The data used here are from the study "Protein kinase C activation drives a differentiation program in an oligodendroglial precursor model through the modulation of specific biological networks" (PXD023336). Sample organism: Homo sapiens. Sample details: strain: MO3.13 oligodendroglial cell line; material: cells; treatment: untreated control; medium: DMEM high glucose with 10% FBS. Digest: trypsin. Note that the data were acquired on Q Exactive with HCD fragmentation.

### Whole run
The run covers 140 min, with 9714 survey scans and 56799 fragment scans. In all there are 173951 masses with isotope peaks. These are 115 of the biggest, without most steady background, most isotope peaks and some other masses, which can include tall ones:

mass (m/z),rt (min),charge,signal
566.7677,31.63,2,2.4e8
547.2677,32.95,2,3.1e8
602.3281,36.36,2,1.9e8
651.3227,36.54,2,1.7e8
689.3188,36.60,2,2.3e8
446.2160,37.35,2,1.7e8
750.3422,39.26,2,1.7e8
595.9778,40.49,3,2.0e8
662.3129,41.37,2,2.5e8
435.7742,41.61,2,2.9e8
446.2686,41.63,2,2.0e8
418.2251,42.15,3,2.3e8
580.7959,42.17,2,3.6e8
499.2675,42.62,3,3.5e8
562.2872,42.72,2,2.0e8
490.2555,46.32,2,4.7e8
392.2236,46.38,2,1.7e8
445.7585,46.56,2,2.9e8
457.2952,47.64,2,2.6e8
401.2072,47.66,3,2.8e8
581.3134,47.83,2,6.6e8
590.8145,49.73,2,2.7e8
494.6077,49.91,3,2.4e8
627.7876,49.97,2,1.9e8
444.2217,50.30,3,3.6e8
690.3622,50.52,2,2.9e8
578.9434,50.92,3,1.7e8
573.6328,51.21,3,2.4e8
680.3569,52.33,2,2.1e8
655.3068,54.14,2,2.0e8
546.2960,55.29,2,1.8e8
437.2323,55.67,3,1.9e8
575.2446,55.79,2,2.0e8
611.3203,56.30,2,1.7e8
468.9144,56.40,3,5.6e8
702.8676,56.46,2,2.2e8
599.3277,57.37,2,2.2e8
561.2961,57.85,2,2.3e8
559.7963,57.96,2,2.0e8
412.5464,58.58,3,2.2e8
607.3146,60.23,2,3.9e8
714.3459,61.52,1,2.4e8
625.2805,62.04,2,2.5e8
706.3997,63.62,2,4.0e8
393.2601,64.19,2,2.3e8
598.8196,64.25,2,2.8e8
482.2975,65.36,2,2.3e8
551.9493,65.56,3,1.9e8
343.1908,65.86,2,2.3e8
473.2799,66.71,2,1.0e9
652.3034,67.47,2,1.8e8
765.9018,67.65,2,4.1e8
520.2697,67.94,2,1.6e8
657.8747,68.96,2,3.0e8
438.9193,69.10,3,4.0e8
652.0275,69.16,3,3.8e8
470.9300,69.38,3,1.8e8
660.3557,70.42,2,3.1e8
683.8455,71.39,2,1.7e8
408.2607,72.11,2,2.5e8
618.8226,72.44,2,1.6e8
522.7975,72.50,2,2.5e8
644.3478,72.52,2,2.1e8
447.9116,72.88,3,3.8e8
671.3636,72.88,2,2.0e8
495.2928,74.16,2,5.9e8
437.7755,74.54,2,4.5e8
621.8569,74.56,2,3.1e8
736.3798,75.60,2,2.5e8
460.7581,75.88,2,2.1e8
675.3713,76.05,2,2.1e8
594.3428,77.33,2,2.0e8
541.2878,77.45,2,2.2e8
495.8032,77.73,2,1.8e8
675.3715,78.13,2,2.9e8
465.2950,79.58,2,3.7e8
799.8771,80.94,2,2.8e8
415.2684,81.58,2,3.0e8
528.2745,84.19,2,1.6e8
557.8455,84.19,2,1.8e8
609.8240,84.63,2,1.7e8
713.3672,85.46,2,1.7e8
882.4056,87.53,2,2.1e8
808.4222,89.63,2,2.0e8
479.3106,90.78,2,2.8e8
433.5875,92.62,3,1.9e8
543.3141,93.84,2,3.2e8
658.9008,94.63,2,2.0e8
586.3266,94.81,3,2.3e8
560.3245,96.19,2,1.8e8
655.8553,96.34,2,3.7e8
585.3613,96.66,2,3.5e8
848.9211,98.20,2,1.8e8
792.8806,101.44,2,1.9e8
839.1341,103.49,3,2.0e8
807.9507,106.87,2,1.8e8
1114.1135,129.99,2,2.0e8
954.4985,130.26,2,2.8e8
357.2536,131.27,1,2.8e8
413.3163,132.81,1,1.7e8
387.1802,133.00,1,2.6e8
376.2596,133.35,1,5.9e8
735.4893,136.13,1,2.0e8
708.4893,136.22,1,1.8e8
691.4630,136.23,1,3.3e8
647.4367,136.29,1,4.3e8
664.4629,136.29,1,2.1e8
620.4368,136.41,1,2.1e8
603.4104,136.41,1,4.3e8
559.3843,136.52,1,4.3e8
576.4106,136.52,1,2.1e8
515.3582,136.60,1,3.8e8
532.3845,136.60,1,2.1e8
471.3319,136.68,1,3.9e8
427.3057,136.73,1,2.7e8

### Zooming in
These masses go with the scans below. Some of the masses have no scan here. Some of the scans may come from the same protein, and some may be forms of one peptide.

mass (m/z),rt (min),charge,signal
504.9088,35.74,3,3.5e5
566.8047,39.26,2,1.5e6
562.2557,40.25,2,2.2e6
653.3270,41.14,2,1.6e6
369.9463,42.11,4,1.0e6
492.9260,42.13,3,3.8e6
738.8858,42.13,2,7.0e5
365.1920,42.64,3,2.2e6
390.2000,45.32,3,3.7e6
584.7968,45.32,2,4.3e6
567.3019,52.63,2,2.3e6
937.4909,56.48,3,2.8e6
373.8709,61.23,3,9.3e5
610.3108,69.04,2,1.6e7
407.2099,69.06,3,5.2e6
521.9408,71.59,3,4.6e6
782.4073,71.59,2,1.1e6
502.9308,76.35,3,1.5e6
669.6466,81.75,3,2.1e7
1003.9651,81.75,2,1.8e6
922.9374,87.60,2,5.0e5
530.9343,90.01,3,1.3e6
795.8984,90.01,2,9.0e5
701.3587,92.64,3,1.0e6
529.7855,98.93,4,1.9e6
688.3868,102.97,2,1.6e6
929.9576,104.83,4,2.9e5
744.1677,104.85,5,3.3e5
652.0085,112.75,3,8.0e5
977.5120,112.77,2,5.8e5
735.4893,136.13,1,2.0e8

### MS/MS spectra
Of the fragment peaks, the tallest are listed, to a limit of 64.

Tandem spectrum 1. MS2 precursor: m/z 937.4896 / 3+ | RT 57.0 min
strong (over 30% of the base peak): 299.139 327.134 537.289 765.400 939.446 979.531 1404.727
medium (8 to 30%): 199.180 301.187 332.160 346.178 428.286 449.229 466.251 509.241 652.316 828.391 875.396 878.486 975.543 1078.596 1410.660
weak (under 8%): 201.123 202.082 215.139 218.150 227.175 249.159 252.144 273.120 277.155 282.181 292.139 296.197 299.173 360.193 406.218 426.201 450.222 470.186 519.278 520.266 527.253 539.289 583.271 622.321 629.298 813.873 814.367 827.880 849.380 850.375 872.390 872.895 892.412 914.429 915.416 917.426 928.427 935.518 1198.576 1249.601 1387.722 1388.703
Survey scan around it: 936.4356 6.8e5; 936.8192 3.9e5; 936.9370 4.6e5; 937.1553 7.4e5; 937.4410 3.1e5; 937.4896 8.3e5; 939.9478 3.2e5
Assignment: none found

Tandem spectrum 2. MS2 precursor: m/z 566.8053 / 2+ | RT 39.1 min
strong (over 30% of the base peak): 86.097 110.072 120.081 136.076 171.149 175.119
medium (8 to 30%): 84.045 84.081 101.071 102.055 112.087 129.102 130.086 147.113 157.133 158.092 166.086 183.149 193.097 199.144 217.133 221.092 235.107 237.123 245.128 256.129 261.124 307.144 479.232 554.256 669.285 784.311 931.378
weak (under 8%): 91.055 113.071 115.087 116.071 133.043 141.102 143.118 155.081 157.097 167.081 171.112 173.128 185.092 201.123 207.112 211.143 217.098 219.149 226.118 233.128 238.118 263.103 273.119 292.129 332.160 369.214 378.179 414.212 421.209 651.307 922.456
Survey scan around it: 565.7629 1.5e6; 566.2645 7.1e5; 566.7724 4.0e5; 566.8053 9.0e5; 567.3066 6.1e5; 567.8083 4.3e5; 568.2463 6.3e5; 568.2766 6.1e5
Assignment: LPSALTATAC(cam)K
Probability correct: 0.99
From: La-related protein 4B (LARP4B, Q92615)
Matched peaks:
y1: 147.113
y2: 307.144
y3: 378.179
y4: 479.232
y6: 651.307
y9: 922.456
b2: 211.143
b4: 369.214
y1-18: 129.102
y1-17: 130.086
a2: 183.149
imm K-17: 84.081
imm L/I: 86.097
imm C(cam): 133.043
Likely interfering peptide: VVFDDTYDR, 2+, precursor 565.26. Ions: y1 175.119, b2 199.144, y4 554.256, y5 669.285, y6 784.311, y7 931.378

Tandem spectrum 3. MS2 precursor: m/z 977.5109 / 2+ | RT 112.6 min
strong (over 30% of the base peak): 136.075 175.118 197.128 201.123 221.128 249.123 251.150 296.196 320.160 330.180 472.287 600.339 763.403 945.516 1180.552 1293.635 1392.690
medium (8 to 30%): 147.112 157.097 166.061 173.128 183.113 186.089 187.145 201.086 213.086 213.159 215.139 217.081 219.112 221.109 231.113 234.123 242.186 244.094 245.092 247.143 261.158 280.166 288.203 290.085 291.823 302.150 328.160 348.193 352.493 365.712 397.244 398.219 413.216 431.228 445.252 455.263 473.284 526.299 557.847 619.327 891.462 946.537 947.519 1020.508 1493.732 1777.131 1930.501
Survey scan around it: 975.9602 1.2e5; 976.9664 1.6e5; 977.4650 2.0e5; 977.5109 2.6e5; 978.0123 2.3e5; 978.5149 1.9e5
Assignment: LTVFTVLC(cam)EQYQPSLR
Probability correct: 0.99
From: Golgi to ER traffic protein 4 homolog (GET4, Q7L5D6)
Matched peaks:
y1: 175.118
y2: 288.203
y4: 472.287
y5: 600.339
y6: 763.403
y7: 891.462
y8: 1020.508
y9: 1180.552
y10: 1293.635
y11: 1392.690
y12: 1493.732
b2: 215.139
y4-17: 455.263
b2-18: 197.128
b3-18: 296.196
a2: 187.145
int. TV-28: 173.128
int. TV-18: 183.113
int. TV: 201.123
int. VL: 213.159
int. FT-28: 221.128
int. FT-18: 231.113
int. VF: 247.143
int. FT: 249.123
int. TVF-18: 330.180
int. TVF: 348.193
imm Y: 136.075

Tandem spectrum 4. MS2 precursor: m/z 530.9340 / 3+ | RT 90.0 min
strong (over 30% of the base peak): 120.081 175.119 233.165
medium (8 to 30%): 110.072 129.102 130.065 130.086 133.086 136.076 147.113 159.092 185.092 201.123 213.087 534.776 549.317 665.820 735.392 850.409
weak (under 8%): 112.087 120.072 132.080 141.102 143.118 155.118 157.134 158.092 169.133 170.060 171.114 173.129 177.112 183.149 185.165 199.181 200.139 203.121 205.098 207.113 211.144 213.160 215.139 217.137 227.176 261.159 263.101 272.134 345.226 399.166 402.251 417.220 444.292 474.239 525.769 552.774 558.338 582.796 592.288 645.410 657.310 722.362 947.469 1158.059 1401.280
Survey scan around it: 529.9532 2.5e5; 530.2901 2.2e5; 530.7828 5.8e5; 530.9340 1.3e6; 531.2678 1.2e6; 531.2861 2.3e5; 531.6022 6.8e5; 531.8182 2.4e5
Assignment: FLFDSVSSQNVGLR plus a sodium ion in place of a proton (+21.982 Da), site not determined
Probability correct: 0.90
From: Importin-5 (IPO5, O00410)
Matched peaks:
y1: 175.119
y3: 345.226
y4: 444.292
y5: 558.338
y11(2+): 592.288
y12(2+): 665.820
y13(2+): 722.362
b2: 261.159
y1-17: 158.092
y12-17(2+): 657.310
a2: 233.165
imm R-17: 112.087
imm F: 120.081

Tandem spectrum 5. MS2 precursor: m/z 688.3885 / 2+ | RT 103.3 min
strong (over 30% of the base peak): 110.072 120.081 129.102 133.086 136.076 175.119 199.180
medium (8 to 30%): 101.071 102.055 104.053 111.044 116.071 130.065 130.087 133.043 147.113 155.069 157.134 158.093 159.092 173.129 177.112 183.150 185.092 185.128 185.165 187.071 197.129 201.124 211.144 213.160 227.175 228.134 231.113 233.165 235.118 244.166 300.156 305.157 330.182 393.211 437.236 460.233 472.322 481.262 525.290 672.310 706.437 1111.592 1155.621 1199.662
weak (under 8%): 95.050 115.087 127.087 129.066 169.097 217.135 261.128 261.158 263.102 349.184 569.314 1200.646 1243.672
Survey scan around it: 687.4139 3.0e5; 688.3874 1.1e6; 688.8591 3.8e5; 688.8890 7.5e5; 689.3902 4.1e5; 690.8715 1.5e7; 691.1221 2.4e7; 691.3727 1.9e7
Assignment: ASVETSPLLRFR
Probability correct: 0.60
From: Diphosphomevalonate decarboxylase (MVD, P53602), if the peptide is right
Matched peaks:
y1: 175.119
b7: 672.310
y1-17: 158.093
y2-17: 305.157
imm E: 102.055
imm F: 120.081

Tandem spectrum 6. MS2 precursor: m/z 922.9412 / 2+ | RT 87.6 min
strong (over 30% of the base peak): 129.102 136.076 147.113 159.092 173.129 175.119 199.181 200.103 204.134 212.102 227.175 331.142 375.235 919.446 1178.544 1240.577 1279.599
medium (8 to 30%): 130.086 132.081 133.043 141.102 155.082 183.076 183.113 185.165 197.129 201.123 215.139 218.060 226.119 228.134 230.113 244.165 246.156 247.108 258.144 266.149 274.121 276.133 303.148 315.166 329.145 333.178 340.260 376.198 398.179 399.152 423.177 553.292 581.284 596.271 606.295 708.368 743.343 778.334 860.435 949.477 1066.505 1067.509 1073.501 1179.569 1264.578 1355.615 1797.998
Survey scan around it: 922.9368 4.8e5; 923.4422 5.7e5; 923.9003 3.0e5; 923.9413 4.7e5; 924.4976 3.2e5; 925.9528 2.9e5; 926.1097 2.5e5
Assignment: C(cam)GILHPGEDFLC(cam)LEGK
Probability correct: 0.70
Next best: C(cam)GIIHPGEDFLC(cam)LEGK, 0.20
From: Plasma membrane calcium-transporting ATPase 1 (ATP2B1, P20020) (or a close relative)
Matched peaks, assuming the first:
y1: 147.113
y2: 204.134
y3: 333.178
y5: 606.295
y11: 1264.578
b2: 218.060
b3: 331.142
b5: 581.284
y1-18: 129.102
y1-17: 130.086
y3-18: 315.166
a1: 133.043
a3: 303.148
a5: 553.292
Likely interfering peptide: AQEYDSSFPNWEFAR, 2+, precursor 923.90. Ions: y1 175.119, b2 200.103, y2 246.156, b3 329.145, y7 919.446, y8 1066.505, y10 1240.577

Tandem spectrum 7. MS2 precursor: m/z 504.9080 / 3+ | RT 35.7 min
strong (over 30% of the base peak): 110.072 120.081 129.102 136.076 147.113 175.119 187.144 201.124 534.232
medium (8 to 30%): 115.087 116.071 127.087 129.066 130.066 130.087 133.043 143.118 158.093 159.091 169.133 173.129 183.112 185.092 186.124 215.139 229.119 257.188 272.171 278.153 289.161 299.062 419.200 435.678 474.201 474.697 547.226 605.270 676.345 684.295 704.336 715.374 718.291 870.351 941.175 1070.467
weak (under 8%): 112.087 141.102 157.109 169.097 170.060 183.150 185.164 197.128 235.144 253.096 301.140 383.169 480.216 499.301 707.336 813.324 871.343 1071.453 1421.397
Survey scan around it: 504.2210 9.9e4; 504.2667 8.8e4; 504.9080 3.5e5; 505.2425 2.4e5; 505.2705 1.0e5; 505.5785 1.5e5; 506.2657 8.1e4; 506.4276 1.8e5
Assignment: VETISLGEHPC(cam)DR
Probability correct: 0.99
From: Protein ECT2 (ECT2, Q9H8V3)
Matched peaks:
y1: 175.119
y4: 547.226
y5: 684.295
y6: 813.324
y7: 870.351
y7(2+): 435.678
y9: 1070.467
y12(2+): 707.336
b2: 229.119
y1-18: 157.109
y1-17: 158.093
a2: 201.124
imm H: 110.072
imm R-17: 112.087
imm C(cam): 133.043

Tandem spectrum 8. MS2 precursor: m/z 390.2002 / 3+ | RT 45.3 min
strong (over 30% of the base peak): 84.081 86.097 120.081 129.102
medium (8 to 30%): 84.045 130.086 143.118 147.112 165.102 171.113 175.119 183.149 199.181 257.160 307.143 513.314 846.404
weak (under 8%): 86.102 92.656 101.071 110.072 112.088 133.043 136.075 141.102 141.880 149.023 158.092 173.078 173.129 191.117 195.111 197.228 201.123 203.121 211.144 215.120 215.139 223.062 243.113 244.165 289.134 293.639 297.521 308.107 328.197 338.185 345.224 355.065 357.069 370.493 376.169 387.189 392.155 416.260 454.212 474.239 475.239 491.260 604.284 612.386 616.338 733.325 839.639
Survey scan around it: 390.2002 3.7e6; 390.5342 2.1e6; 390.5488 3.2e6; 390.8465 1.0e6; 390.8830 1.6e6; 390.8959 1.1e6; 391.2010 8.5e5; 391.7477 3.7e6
Assignment: KMVDQLFC(cam)K
Probability correct: 0.95
From: General transcription factor II-I (GTF2I, P78347)
Matched peaks:
y1: 147.112
y2: 307.143
y3: 454.212
b4: 474.239
y1-18: 129.102
y1-17: 130.086
y2-18: 289.134
b2-17: 243.113
imm Q-17: 84.045
imm K-17: 84.081
imm L/I: 86.097
imm Q: 101.071
imm F: 120.081
imm C(cam): 133.043

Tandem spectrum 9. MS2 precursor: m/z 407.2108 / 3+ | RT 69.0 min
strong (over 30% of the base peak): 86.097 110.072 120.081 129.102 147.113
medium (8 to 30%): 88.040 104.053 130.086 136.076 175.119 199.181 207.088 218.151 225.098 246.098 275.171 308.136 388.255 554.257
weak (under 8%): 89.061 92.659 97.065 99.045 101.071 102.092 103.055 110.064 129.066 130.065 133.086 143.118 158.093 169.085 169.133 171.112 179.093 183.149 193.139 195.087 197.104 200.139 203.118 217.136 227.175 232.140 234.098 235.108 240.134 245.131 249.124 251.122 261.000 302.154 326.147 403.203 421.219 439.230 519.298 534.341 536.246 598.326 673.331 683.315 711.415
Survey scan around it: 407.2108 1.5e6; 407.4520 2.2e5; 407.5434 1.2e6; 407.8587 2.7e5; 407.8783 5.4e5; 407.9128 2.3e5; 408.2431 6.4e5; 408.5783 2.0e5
Assignment: HSTLDFMLGAK
Probability correct: 0.99
From: Spermine synthase (SMS, P52788)
Matched peaks:
y1: 147.113
y2: 218.151
y3: 275.171
y4: 388.255
y5: 519.298
b2: 225.098
b3: 326.147
b4: 439.230
b5: 554.257
y1-18: 129.102
y1-17: 130.086
y2-18: 200.139
b2-18: 207.088
b3-18: 308.136
b4-18: 421.219
b5-18: 536.246
b6-18: 683.315
a2: 197.104
int. GA-28: 101.071
int. GA: 129.066
int. LG-28: 143.118
int. LG: 171.112
int. ML-28: 217.136
int. ML: 245.131
int. MLG: 302.154
imm L/I: 86.097
imm D: 88.040
imm M: 104.053
imm H: 110.072
imm F: 120.081

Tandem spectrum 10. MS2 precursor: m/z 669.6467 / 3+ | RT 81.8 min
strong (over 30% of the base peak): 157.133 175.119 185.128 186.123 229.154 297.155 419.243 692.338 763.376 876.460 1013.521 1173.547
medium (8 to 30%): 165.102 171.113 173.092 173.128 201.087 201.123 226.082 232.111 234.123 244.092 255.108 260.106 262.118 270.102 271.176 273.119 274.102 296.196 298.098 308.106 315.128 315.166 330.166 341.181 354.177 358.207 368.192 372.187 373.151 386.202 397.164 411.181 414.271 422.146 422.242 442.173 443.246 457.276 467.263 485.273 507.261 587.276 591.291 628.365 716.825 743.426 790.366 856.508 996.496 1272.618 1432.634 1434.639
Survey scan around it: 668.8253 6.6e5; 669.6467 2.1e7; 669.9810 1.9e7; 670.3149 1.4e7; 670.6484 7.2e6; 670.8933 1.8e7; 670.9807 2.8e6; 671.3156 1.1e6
Assignment: LAENFC(cam)VC(cam)HLATGDMLR
Probability correct: 0.99
From: Adenylate kinase 2, mitochondrial (AK2, P54819)
Matched peaks:
y1: 175.119
y3: 419.243
y5: 591.291
y6: 692.338
y7: 763.376
y8: 876.460
y9: 1013.521
y9(2+): 507.261
y10: 1173.547
y10(2+): 587.276
y11: 1272.618
y12: 1432.634
y12(2+): 716.825
y13(2+): 790.366
b2: 185.128
y2-17: 271.176
y9-17: 996.496
a2: 157.133
int. AT: 173.092
int. AE: 201.087
int. EN-18: 226.082
int. C(cam)V-28: 232.111
int. NF-28: 234.123
int. EN: 244.092
int. C(cam)V: 260.106
int. NF: 262.118
int. C(cam)H-28: 270.102
int. TGD: 274.102
int. C(cam)H: 298.098
int. FC(cam): 308.106
int. AEN: 315.128
int. VC(cam)H: 397.164
int. C(cam)HL: 411.181
int. NFC(cam): 422.146

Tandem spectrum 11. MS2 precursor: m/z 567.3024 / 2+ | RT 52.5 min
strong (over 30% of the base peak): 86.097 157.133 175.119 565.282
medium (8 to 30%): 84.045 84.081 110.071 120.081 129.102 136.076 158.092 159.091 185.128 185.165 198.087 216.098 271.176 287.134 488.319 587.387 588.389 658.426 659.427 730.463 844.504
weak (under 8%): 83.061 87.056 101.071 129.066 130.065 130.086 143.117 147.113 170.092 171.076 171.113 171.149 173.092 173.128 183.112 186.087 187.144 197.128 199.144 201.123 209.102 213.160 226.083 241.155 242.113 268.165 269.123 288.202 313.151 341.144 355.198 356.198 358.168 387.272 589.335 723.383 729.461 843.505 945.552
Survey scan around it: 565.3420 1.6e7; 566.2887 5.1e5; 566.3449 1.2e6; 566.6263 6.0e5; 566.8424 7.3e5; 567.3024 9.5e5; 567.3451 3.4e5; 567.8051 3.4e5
Assignment: unassigned

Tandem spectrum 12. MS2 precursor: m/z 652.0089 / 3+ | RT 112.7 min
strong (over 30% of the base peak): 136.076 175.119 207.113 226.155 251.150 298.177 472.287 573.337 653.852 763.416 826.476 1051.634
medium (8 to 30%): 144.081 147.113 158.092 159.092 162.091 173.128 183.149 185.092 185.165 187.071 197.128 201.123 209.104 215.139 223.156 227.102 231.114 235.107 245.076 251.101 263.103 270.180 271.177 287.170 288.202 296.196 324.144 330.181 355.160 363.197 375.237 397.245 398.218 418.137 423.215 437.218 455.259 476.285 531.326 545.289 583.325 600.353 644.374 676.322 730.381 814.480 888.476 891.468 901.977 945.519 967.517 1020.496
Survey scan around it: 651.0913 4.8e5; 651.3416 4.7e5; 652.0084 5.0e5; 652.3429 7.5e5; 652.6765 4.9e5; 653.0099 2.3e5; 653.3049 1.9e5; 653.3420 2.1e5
Same neutral mass as scan 3, at another charge and at about the same time. Recurring here: scan 3's b2, y1, y2, y4, y6 and y7.
Assignment: LTVFTVLC(cam)EQYQPSLR
Probability correct: 0.99
From: Golgi to ER traffic protein 4 homolog (GET4, Q7L5D6)
Matched peaks:
y1: 175.119
y2: 288.202
y3: 375.237
y4: 472.287
y6: 763.416
y7: 891.468
b2: 215.139
y1-17: 158.092
y2-17: 271.177
y4-17: 455.259
y5-17: 583.325
b2-18: 197.128
b3-18: 296.196
int. PSL: 298.177
int. C(cam)EQ: 418.137
imm Y: 136.076

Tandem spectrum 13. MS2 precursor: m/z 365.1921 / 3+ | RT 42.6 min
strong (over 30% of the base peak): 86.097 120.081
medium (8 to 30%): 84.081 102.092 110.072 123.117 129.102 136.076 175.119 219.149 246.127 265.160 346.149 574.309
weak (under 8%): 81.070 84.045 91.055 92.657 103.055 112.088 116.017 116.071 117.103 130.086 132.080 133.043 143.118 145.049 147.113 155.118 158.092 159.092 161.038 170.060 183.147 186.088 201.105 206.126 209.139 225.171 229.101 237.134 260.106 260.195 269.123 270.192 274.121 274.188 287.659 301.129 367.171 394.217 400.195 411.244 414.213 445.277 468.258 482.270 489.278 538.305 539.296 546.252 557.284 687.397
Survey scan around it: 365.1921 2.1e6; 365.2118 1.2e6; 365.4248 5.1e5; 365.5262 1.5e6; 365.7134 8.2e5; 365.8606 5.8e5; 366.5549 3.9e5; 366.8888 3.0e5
Assignment: FVC(cam)IYHVR
Probability correct: 0.99
From: Periodic tryptophan protein 2 homolog (PWP2, Q15269)
Matched peaks:
y1: 175.119
y2: 274.188
y3: 411.244
y3(2+): 206.126
y4: 574.309
y4(2+): 287.659
y5: 687.397
y1-17: 158.092
y3-17: 394.217
y4-17: 557.284
a2: 219.149
int. HV-28: 209.139
int. HV: 237.134
int. C(cam)I-28: 246.127
int. VC(cam): 260.106
int. C(cam)I: 274.121
int. YH: 301.129
int. YHV: 400.195
int. IYH: 414.213
imm L/I: 86.097
imm H: 110.072
imm R-17: 112.088
imm F: 120.081
imm C(cam): 133.043
imm Y: 136.076

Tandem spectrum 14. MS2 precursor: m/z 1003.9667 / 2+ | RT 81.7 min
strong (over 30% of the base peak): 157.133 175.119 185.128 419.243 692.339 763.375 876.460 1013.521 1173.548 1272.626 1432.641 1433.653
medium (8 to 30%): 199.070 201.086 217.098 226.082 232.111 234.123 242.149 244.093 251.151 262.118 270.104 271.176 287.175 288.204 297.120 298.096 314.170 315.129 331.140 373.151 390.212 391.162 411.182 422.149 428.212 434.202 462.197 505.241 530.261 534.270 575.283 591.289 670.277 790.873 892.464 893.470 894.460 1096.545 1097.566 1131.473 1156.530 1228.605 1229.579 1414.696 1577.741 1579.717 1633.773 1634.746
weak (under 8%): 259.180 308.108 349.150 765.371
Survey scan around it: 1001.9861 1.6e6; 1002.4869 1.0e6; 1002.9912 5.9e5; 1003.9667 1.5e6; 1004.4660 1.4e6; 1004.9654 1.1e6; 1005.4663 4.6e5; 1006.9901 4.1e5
Same neutral mass as scan 10, in a different charge state and at about the same time. Shared peaks include that scan's y5, y6, y7, y8, y9, y10, y11 and y12.
Assignment: LAENFC(cam)VC(cam)HLATGDMLR
Probability correct: 0.99
From: Adenylate kinase 2, mitochondrial (AK2, P54819)
Matched peaks:
y1: 175.119
y2: 288.204
y3: 419.243
y4: 534.270
y5: 591.289
y6: 692.339
y7: 763.375
y8: 876.460
y9: 1013.521
y10: 1173.548
y11: 1272.626
y12: 1432.641
y13: 1579.717
b2: 185.128
b3: 314.170
b4: 428.212
b5: 575.283
b9: 1131.473
y2-17: 271.176
y10-17: 1156.530
a2: 157.133
int. AE: 201.086
int. EN-18: 226.082
int. NF-28: 234.123
int. EN: 244.093
int. HL: 251.151
int. NF: 262.118
int. C(cam)H-28: 270.104
int. AEN-18: 297.120
int. C(cam)H: 298.096
int. FC(cam): 308.108
int. AEN: 315.129
int. ENF-18: 373.151
int. ENF: 391.162
int. C(cam)HL: 411.182
int. NFC(cam): 422.149
int. AENF: 462.197
y12 M+1: 1433.653

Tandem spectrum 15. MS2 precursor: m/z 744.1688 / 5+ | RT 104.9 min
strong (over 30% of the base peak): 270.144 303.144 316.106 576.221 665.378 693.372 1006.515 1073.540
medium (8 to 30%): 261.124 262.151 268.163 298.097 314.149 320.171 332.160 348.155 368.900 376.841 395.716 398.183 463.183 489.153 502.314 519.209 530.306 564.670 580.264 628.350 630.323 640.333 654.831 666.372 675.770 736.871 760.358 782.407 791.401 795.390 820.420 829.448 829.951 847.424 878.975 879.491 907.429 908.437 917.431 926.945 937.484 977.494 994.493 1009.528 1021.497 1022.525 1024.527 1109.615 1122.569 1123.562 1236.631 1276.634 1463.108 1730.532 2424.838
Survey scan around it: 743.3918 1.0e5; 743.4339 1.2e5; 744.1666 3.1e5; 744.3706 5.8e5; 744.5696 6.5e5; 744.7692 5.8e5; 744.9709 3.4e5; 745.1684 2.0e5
Assignment: YRPLYPFSLPYSDFPRPLPHATQGPAATPYHC(cam)
Probability correct: 0.90
From: Large ribosomal subunit protein uL4m (MRPL4, Q9BYD3)
Matched peaks:
y2: 316.106
y4: 576.221
b2: 320.171
b4: 530.306
b5: 693.372
b6(2+): 395.716
b7: 937.484
b8: 1024.527
y2-18: 298.097
b2-17: 303.144
b8-18: 1006.515
a4: 502.314
a5: 665.378
int. ATP: 270.144
int. PFS-18: 314.149
int. PFS: 332.160
int. PYS: 348.155
int. PYH: 398.183
int. PYSD: 463.183

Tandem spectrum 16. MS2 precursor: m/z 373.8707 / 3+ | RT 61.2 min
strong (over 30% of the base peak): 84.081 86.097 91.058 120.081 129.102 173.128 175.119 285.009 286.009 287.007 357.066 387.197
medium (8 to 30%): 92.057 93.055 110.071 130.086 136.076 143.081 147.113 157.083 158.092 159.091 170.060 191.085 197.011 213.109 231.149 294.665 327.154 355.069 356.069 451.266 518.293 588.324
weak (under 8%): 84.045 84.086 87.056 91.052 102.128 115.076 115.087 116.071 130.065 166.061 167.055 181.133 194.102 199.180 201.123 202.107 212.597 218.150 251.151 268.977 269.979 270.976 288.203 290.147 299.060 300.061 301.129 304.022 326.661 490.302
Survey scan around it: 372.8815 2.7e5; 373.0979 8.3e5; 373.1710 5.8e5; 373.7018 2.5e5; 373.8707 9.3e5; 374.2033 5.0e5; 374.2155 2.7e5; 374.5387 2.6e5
Assignment: SLSMLHYIR
Probability correct: 0.98
From: Genetic suppressor element 1 (GSE1, Q14687)
Matched peaks:
y1: 175.119
y2: 288.203
y3: 451.266
y4: 588.324
y4(2+): 294.665
b2: 201.123
y1-17: 158.092
a2: 173.128
imm L/I: 86.097
imm H: 110.071
imm Y: 136.076

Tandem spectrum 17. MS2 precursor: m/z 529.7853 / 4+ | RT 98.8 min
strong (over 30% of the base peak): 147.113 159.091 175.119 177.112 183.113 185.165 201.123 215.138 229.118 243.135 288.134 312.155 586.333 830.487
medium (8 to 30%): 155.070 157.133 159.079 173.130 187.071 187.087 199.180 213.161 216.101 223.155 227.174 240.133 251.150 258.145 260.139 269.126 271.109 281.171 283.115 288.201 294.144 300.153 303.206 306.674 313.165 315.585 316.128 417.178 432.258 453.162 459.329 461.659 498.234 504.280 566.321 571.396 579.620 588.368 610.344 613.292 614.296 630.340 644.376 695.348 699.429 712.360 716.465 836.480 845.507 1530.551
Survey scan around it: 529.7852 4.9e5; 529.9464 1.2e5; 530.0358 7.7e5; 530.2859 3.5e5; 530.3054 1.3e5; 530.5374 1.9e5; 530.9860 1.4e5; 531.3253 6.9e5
Assignment: EVTWEVLEGEVEKEALKK
Probability correct: 0.90
From: Lupus La protein (SSB, P05455)
Matched peaks:
y1: 147.113
y4: 459.329
y5: 588.368
y6: 716.465
y7: 845.507
y11(2+): 630.340
b2: 229.118
b3-18: 312.155
b4-18: 498.234
a2: 201.123
int. LEG: 300.153
int. TWE: 417.178
imm W: 159.091

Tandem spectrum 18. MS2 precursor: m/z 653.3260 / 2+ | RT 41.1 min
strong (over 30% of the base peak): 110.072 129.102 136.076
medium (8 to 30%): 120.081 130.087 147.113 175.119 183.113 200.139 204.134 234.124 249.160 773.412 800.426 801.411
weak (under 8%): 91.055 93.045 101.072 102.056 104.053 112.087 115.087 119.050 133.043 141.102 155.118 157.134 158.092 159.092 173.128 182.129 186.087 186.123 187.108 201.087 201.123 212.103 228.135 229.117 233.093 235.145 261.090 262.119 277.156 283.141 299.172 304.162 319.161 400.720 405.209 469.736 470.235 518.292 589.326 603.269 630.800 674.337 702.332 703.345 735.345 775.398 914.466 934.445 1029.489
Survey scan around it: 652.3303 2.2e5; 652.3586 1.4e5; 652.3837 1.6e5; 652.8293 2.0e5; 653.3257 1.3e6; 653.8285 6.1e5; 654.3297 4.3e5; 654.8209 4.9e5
Assignment: YLDNPNALTER
Probability correct: 0.99
From: KN motif and ankyrin repeat domain-containing protein 2 (KANK2, Q63ZY3)
Matched peaks:
y1: 175.119
y2: 304.162
y3: 405.209
y4: 518.292
y5: 589.326
y7: 800.426
y7(2+): 400.720
y8: 914.466
y9: 1029.489
b2: 277.156
b5: 603.269
y1-17: 158.092
a2: 249.160
int. PNA: 283.141
int. NAL: 299.172
imm E: 102.056
imm R-17: 112.087
imm Y: 136.076

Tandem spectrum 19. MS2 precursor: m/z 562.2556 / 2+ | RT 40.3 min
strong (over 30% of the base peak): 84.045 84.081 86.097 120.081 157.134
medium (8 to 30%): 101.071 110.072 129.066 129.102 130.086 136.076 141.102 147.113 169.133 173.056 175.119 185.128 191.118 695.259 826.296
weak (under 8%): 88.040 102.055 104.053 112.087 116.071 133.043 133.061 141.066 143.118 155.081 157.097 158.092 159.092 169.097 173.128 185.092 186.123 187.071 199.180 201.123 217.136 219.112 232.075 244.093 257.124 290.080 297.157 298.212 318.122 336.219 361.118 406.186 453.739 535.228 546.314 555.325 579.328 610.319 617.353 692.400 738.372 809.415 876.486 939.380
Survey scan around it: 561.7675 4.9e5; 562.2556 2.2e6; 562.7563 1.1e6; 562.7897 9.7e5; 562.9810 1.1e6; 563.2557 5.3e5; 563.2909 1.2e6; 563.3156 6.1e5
Assignment: ALLMC(cam)EAC(cam)R
Probability correct: 0.99
From: Replication factor C subunit 3 (RFC3, P40938)
Matched peaks:
y1: 175.119
y3: 406.186
y4: 535.228
y5: 695.259
y6: 826.296
y7: 939.380
b2: 185.128
b3: 298.212
y1-17: 158.092
y2-17: 318.122
a2: 157.134
int. C(cam)EA: 361.118
imm E-18: 84.045
imm L/I: 86.097
imm E: 102.055
imm M: 104.053
imm R-17: 112.087
imm C(cam): 133.043

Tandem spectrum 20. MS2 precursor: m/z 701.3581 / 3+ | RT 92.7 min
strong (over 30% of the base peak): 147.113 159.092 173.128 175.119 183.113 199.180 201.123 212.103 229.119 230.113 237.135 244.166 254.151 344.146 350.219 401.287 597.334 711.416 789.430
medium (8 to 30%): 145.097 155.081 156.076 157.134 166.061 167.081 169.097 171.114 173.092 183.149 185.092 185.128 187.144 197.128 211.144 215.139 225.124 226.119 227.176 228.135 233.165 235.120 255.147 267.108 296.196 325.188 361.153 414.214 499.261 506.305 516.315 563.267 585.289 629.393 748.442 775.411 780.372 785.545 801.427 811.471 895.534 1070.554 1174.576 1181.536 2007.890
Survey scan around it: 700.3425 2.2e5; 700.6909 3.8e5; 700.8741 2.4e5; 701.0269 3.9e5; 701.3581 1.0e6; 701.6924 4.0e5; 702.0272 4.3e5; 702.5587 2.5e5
Assignment: VTALTQMESAC(cam)VTIHEALK
Probability correct: 0.90
From: Transmembrane emp24 domain-containing protein 3 (TMED3, Q9Y3Q3)
Matched peaks:
y1: 147.113
y5: 597.334
y7: 811.471
y9: 1070.554
b2: 201.123
b2-18: 183.113
b3-18: 254.151
a2: 173.128
a3: 244.166
int. TQM: 361.153

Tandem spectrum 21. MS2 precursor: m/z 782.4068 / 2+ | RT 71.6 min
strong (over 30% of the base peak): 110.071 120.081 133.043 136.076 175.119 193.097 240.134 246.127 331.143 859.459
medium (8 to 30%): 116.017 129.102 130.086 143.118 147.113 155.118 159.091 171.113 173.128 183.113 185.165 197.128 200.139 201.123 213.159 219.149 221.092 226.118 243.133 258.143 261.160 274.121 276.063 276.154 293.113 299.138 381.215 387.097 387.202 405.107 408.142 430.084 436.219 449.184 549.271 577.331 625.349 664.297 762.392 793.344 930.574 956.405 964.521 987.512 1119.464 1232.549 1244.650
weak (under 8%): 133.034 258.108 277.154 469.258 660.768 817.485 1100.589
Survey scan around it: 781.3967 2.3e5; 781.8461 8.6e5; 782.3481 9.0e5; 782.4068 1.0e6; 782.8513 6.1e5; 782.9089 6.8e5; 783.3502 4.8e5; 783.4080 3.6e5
Assignment: GYVGSIQPHGVFFR
Probability correct: 0.99
From: Protein RRP5 homolog (PDCD11, Q14690)
Matched peaks:
y1: 175.119
y3: 469.258
y5: 625.349
y6: 762.392
y7: 859.459
y8: 987.512
y9: 1100.589
y11: 1244.650
b2: 221.092
a2: 193.097
int. GSI-18: 240.134
int. GSI: 258.143
imm H: 110.071
imm F: 120.081
imm Y: 136.076
Likely interfering peptide: GLC(cam)LYYEDC(cam)IEK, 2+, precursor 781.85. Ions: y1 147.113, b2 171.113, y2 276.154, b3 331.143, y4 549.271, y5 664.297, y6 793.344, y7 956.405, y8 1119.464, y9 1232.549

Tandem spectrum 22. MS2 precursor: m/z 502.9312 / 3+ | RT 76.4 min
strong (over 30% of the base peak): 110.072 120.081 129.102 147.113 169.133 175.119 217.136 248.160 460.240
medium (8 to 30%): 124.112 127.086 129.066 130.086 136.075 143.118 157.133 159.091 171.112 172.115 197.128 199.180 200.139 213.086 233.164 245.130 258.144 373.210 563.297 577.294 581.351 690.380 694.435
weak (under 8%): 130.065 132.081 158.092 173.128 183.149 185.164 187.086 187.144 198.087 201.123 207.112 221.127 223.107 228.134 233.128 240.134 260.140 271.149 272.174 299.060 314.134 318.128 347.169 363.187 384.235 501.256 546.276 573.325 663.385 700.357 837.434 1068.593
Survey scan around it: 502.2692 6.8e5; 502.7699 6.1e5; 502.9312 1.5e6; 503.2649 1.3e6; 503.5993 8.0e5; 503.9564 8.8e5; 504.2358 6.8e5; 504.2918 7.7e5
Assignment: KTETQTTGAENKAK
Probability correct: 0.60
From: Kanadaptin (SLC4A1AP, Q9BWU0), if the peptide is right
Matched peaks:
y1: 147.113
b4: 460.240
y1-18: 129.102
y1-17: 130.086
y2-18: 200.139
y2-17: 201.123
y7-17: 700.357

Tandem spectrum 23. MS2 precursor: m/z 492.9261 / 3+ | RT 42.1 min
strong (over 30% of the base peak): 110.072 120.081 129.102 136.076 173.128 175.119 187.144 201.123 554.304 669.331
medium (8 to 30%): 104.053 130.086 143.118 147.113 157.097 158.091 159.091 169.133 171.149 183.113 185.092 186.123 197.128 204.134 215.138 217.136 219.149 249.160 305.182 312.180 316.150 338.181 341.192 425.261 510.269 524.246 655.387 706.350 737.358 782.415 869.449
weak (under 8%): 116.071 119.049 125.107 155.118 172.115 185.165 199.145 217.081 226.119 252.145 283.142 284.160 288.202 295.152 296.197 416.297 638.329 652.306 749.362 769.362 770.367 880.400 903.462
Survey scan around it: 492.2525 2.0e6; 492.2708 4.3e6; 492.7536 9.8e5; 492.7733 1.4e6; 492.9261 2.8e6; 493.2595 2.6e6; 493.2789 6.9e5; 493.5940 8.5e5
Assignment: SPVVTIMGHVDHGK
Probability correct: 0.99
From: Translation initiation factor IF-2, mitochondrial (MTIF2, P46199)
Matched peaks:
y1: 147.113
y2: 204.134
y3: 341.192
y7: 749.362
y8: 880.400
b2: 185.092
b3: 284.160
y1-18: 129.102
y1-17: 130.086
y2-18: 186.123
y12-17(2+): 638.329
a2: 157.097
imm M: 104.053
imm H: 110.072
Likely interfering peptide: LSLDELHR, 2+, precursor 491.77. Ions: y1 175.119, b2 201.123, y2 312.180, y3 425.261, y4 554.304, y5 669.331, y6 782.415, y7 869.449

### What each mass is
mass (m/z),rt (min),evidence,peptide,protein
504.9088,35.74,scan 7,VETISLGEHPC(cam)DR,ECT2
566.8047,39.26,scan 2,LPSALTATAC(cam)K,LARP4B
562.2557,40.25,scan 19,ALLMC(cam)EAC(cam)R,RFC3
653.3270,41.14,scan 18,YLDNPNALTER,KANK2
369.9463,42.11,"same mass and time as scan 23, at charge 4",SPVVTIMGHVDHGK,MTIF2
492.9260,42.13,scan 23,SPVVTIMGHVDHGK,MTIF2
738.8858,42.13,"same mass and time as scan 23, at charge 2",SPVVTIMGHVDHGK,MTIF2
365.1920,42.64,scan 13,FVC(cam)IYHVR,PWP2
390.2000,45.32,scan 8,KMVDQLFC(cam)K,GTF2I
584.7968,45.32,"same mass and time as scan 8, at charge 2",KMVDQLFC(cam)K,GTF2I
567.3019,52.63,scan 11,unlabelled,-
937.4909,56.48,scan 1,unlabelled,-
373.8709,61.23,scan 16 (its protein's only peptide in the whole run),SLSMLHYIR,GSE1 (rests on one peptide)
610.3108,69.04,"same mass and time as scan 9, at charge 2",HSTLDFMLGAK,SMS
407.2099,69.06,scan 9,HSTLDFMLGAK,SMS
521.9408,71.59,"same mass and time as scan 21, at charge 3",GYVGSIQPHGVFFR,PDCD11
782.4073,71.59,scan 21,GYVGSIQPHGVFFR,PDCD11
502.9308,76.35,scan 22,KTETQTTGAENKAK (uncertain),"SLC4A1AP, if the peptide is right"
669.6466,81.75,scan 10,LAENFC(cam)VC(cam)HLATGDMLR,AK2
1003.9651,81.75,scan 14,LAENFC(cam)VC(cam)HLATGDMLR,AK2
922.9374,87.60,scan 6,C(cam)GILHPGEDFLC(cam)LEGK (I or L uncertain),ATP2B1 (or a close relative)
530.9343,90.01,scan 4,FLFDSVSSQNVGLR with a sodium ion in place of a proton (+21.982 Da); the site is not settled,IPO5
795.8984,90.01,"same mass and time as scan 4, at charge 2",FLFDSVSSQNVGLR with a sodium ion in place of a proton (+21.982 Da); the site is not settled,IPO5
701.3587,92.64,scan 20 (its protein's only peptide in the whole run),VTALTQMESAC(cam)VTIHEALK,TMED3 (rests on one peptide)
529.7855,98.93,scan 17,EVTWEVLEGEVEKEALKK,SSB
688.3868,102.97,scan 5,ASVETSPLLRFR (uncertain),"MVD, if the peptide is right"
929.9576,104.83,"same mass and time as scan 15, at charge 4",YRPLYPFSLPYSDFPRPLPHATQGPAATPYHC(cam),MRPL4
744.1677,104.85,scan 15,YRPLYPFSLPYSDFPRPLPHATQGPAATPYHC(cam),MRPL4
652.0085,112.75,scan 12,LTVFTVLC(cam)EQYQPSLR,GET4
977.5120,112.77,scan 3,LTVFTVLC(cam)EQYQPSLR,GET4
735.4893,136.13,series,"probably a PEG-type polymer or detergent, in a series with steps of C2H4O",-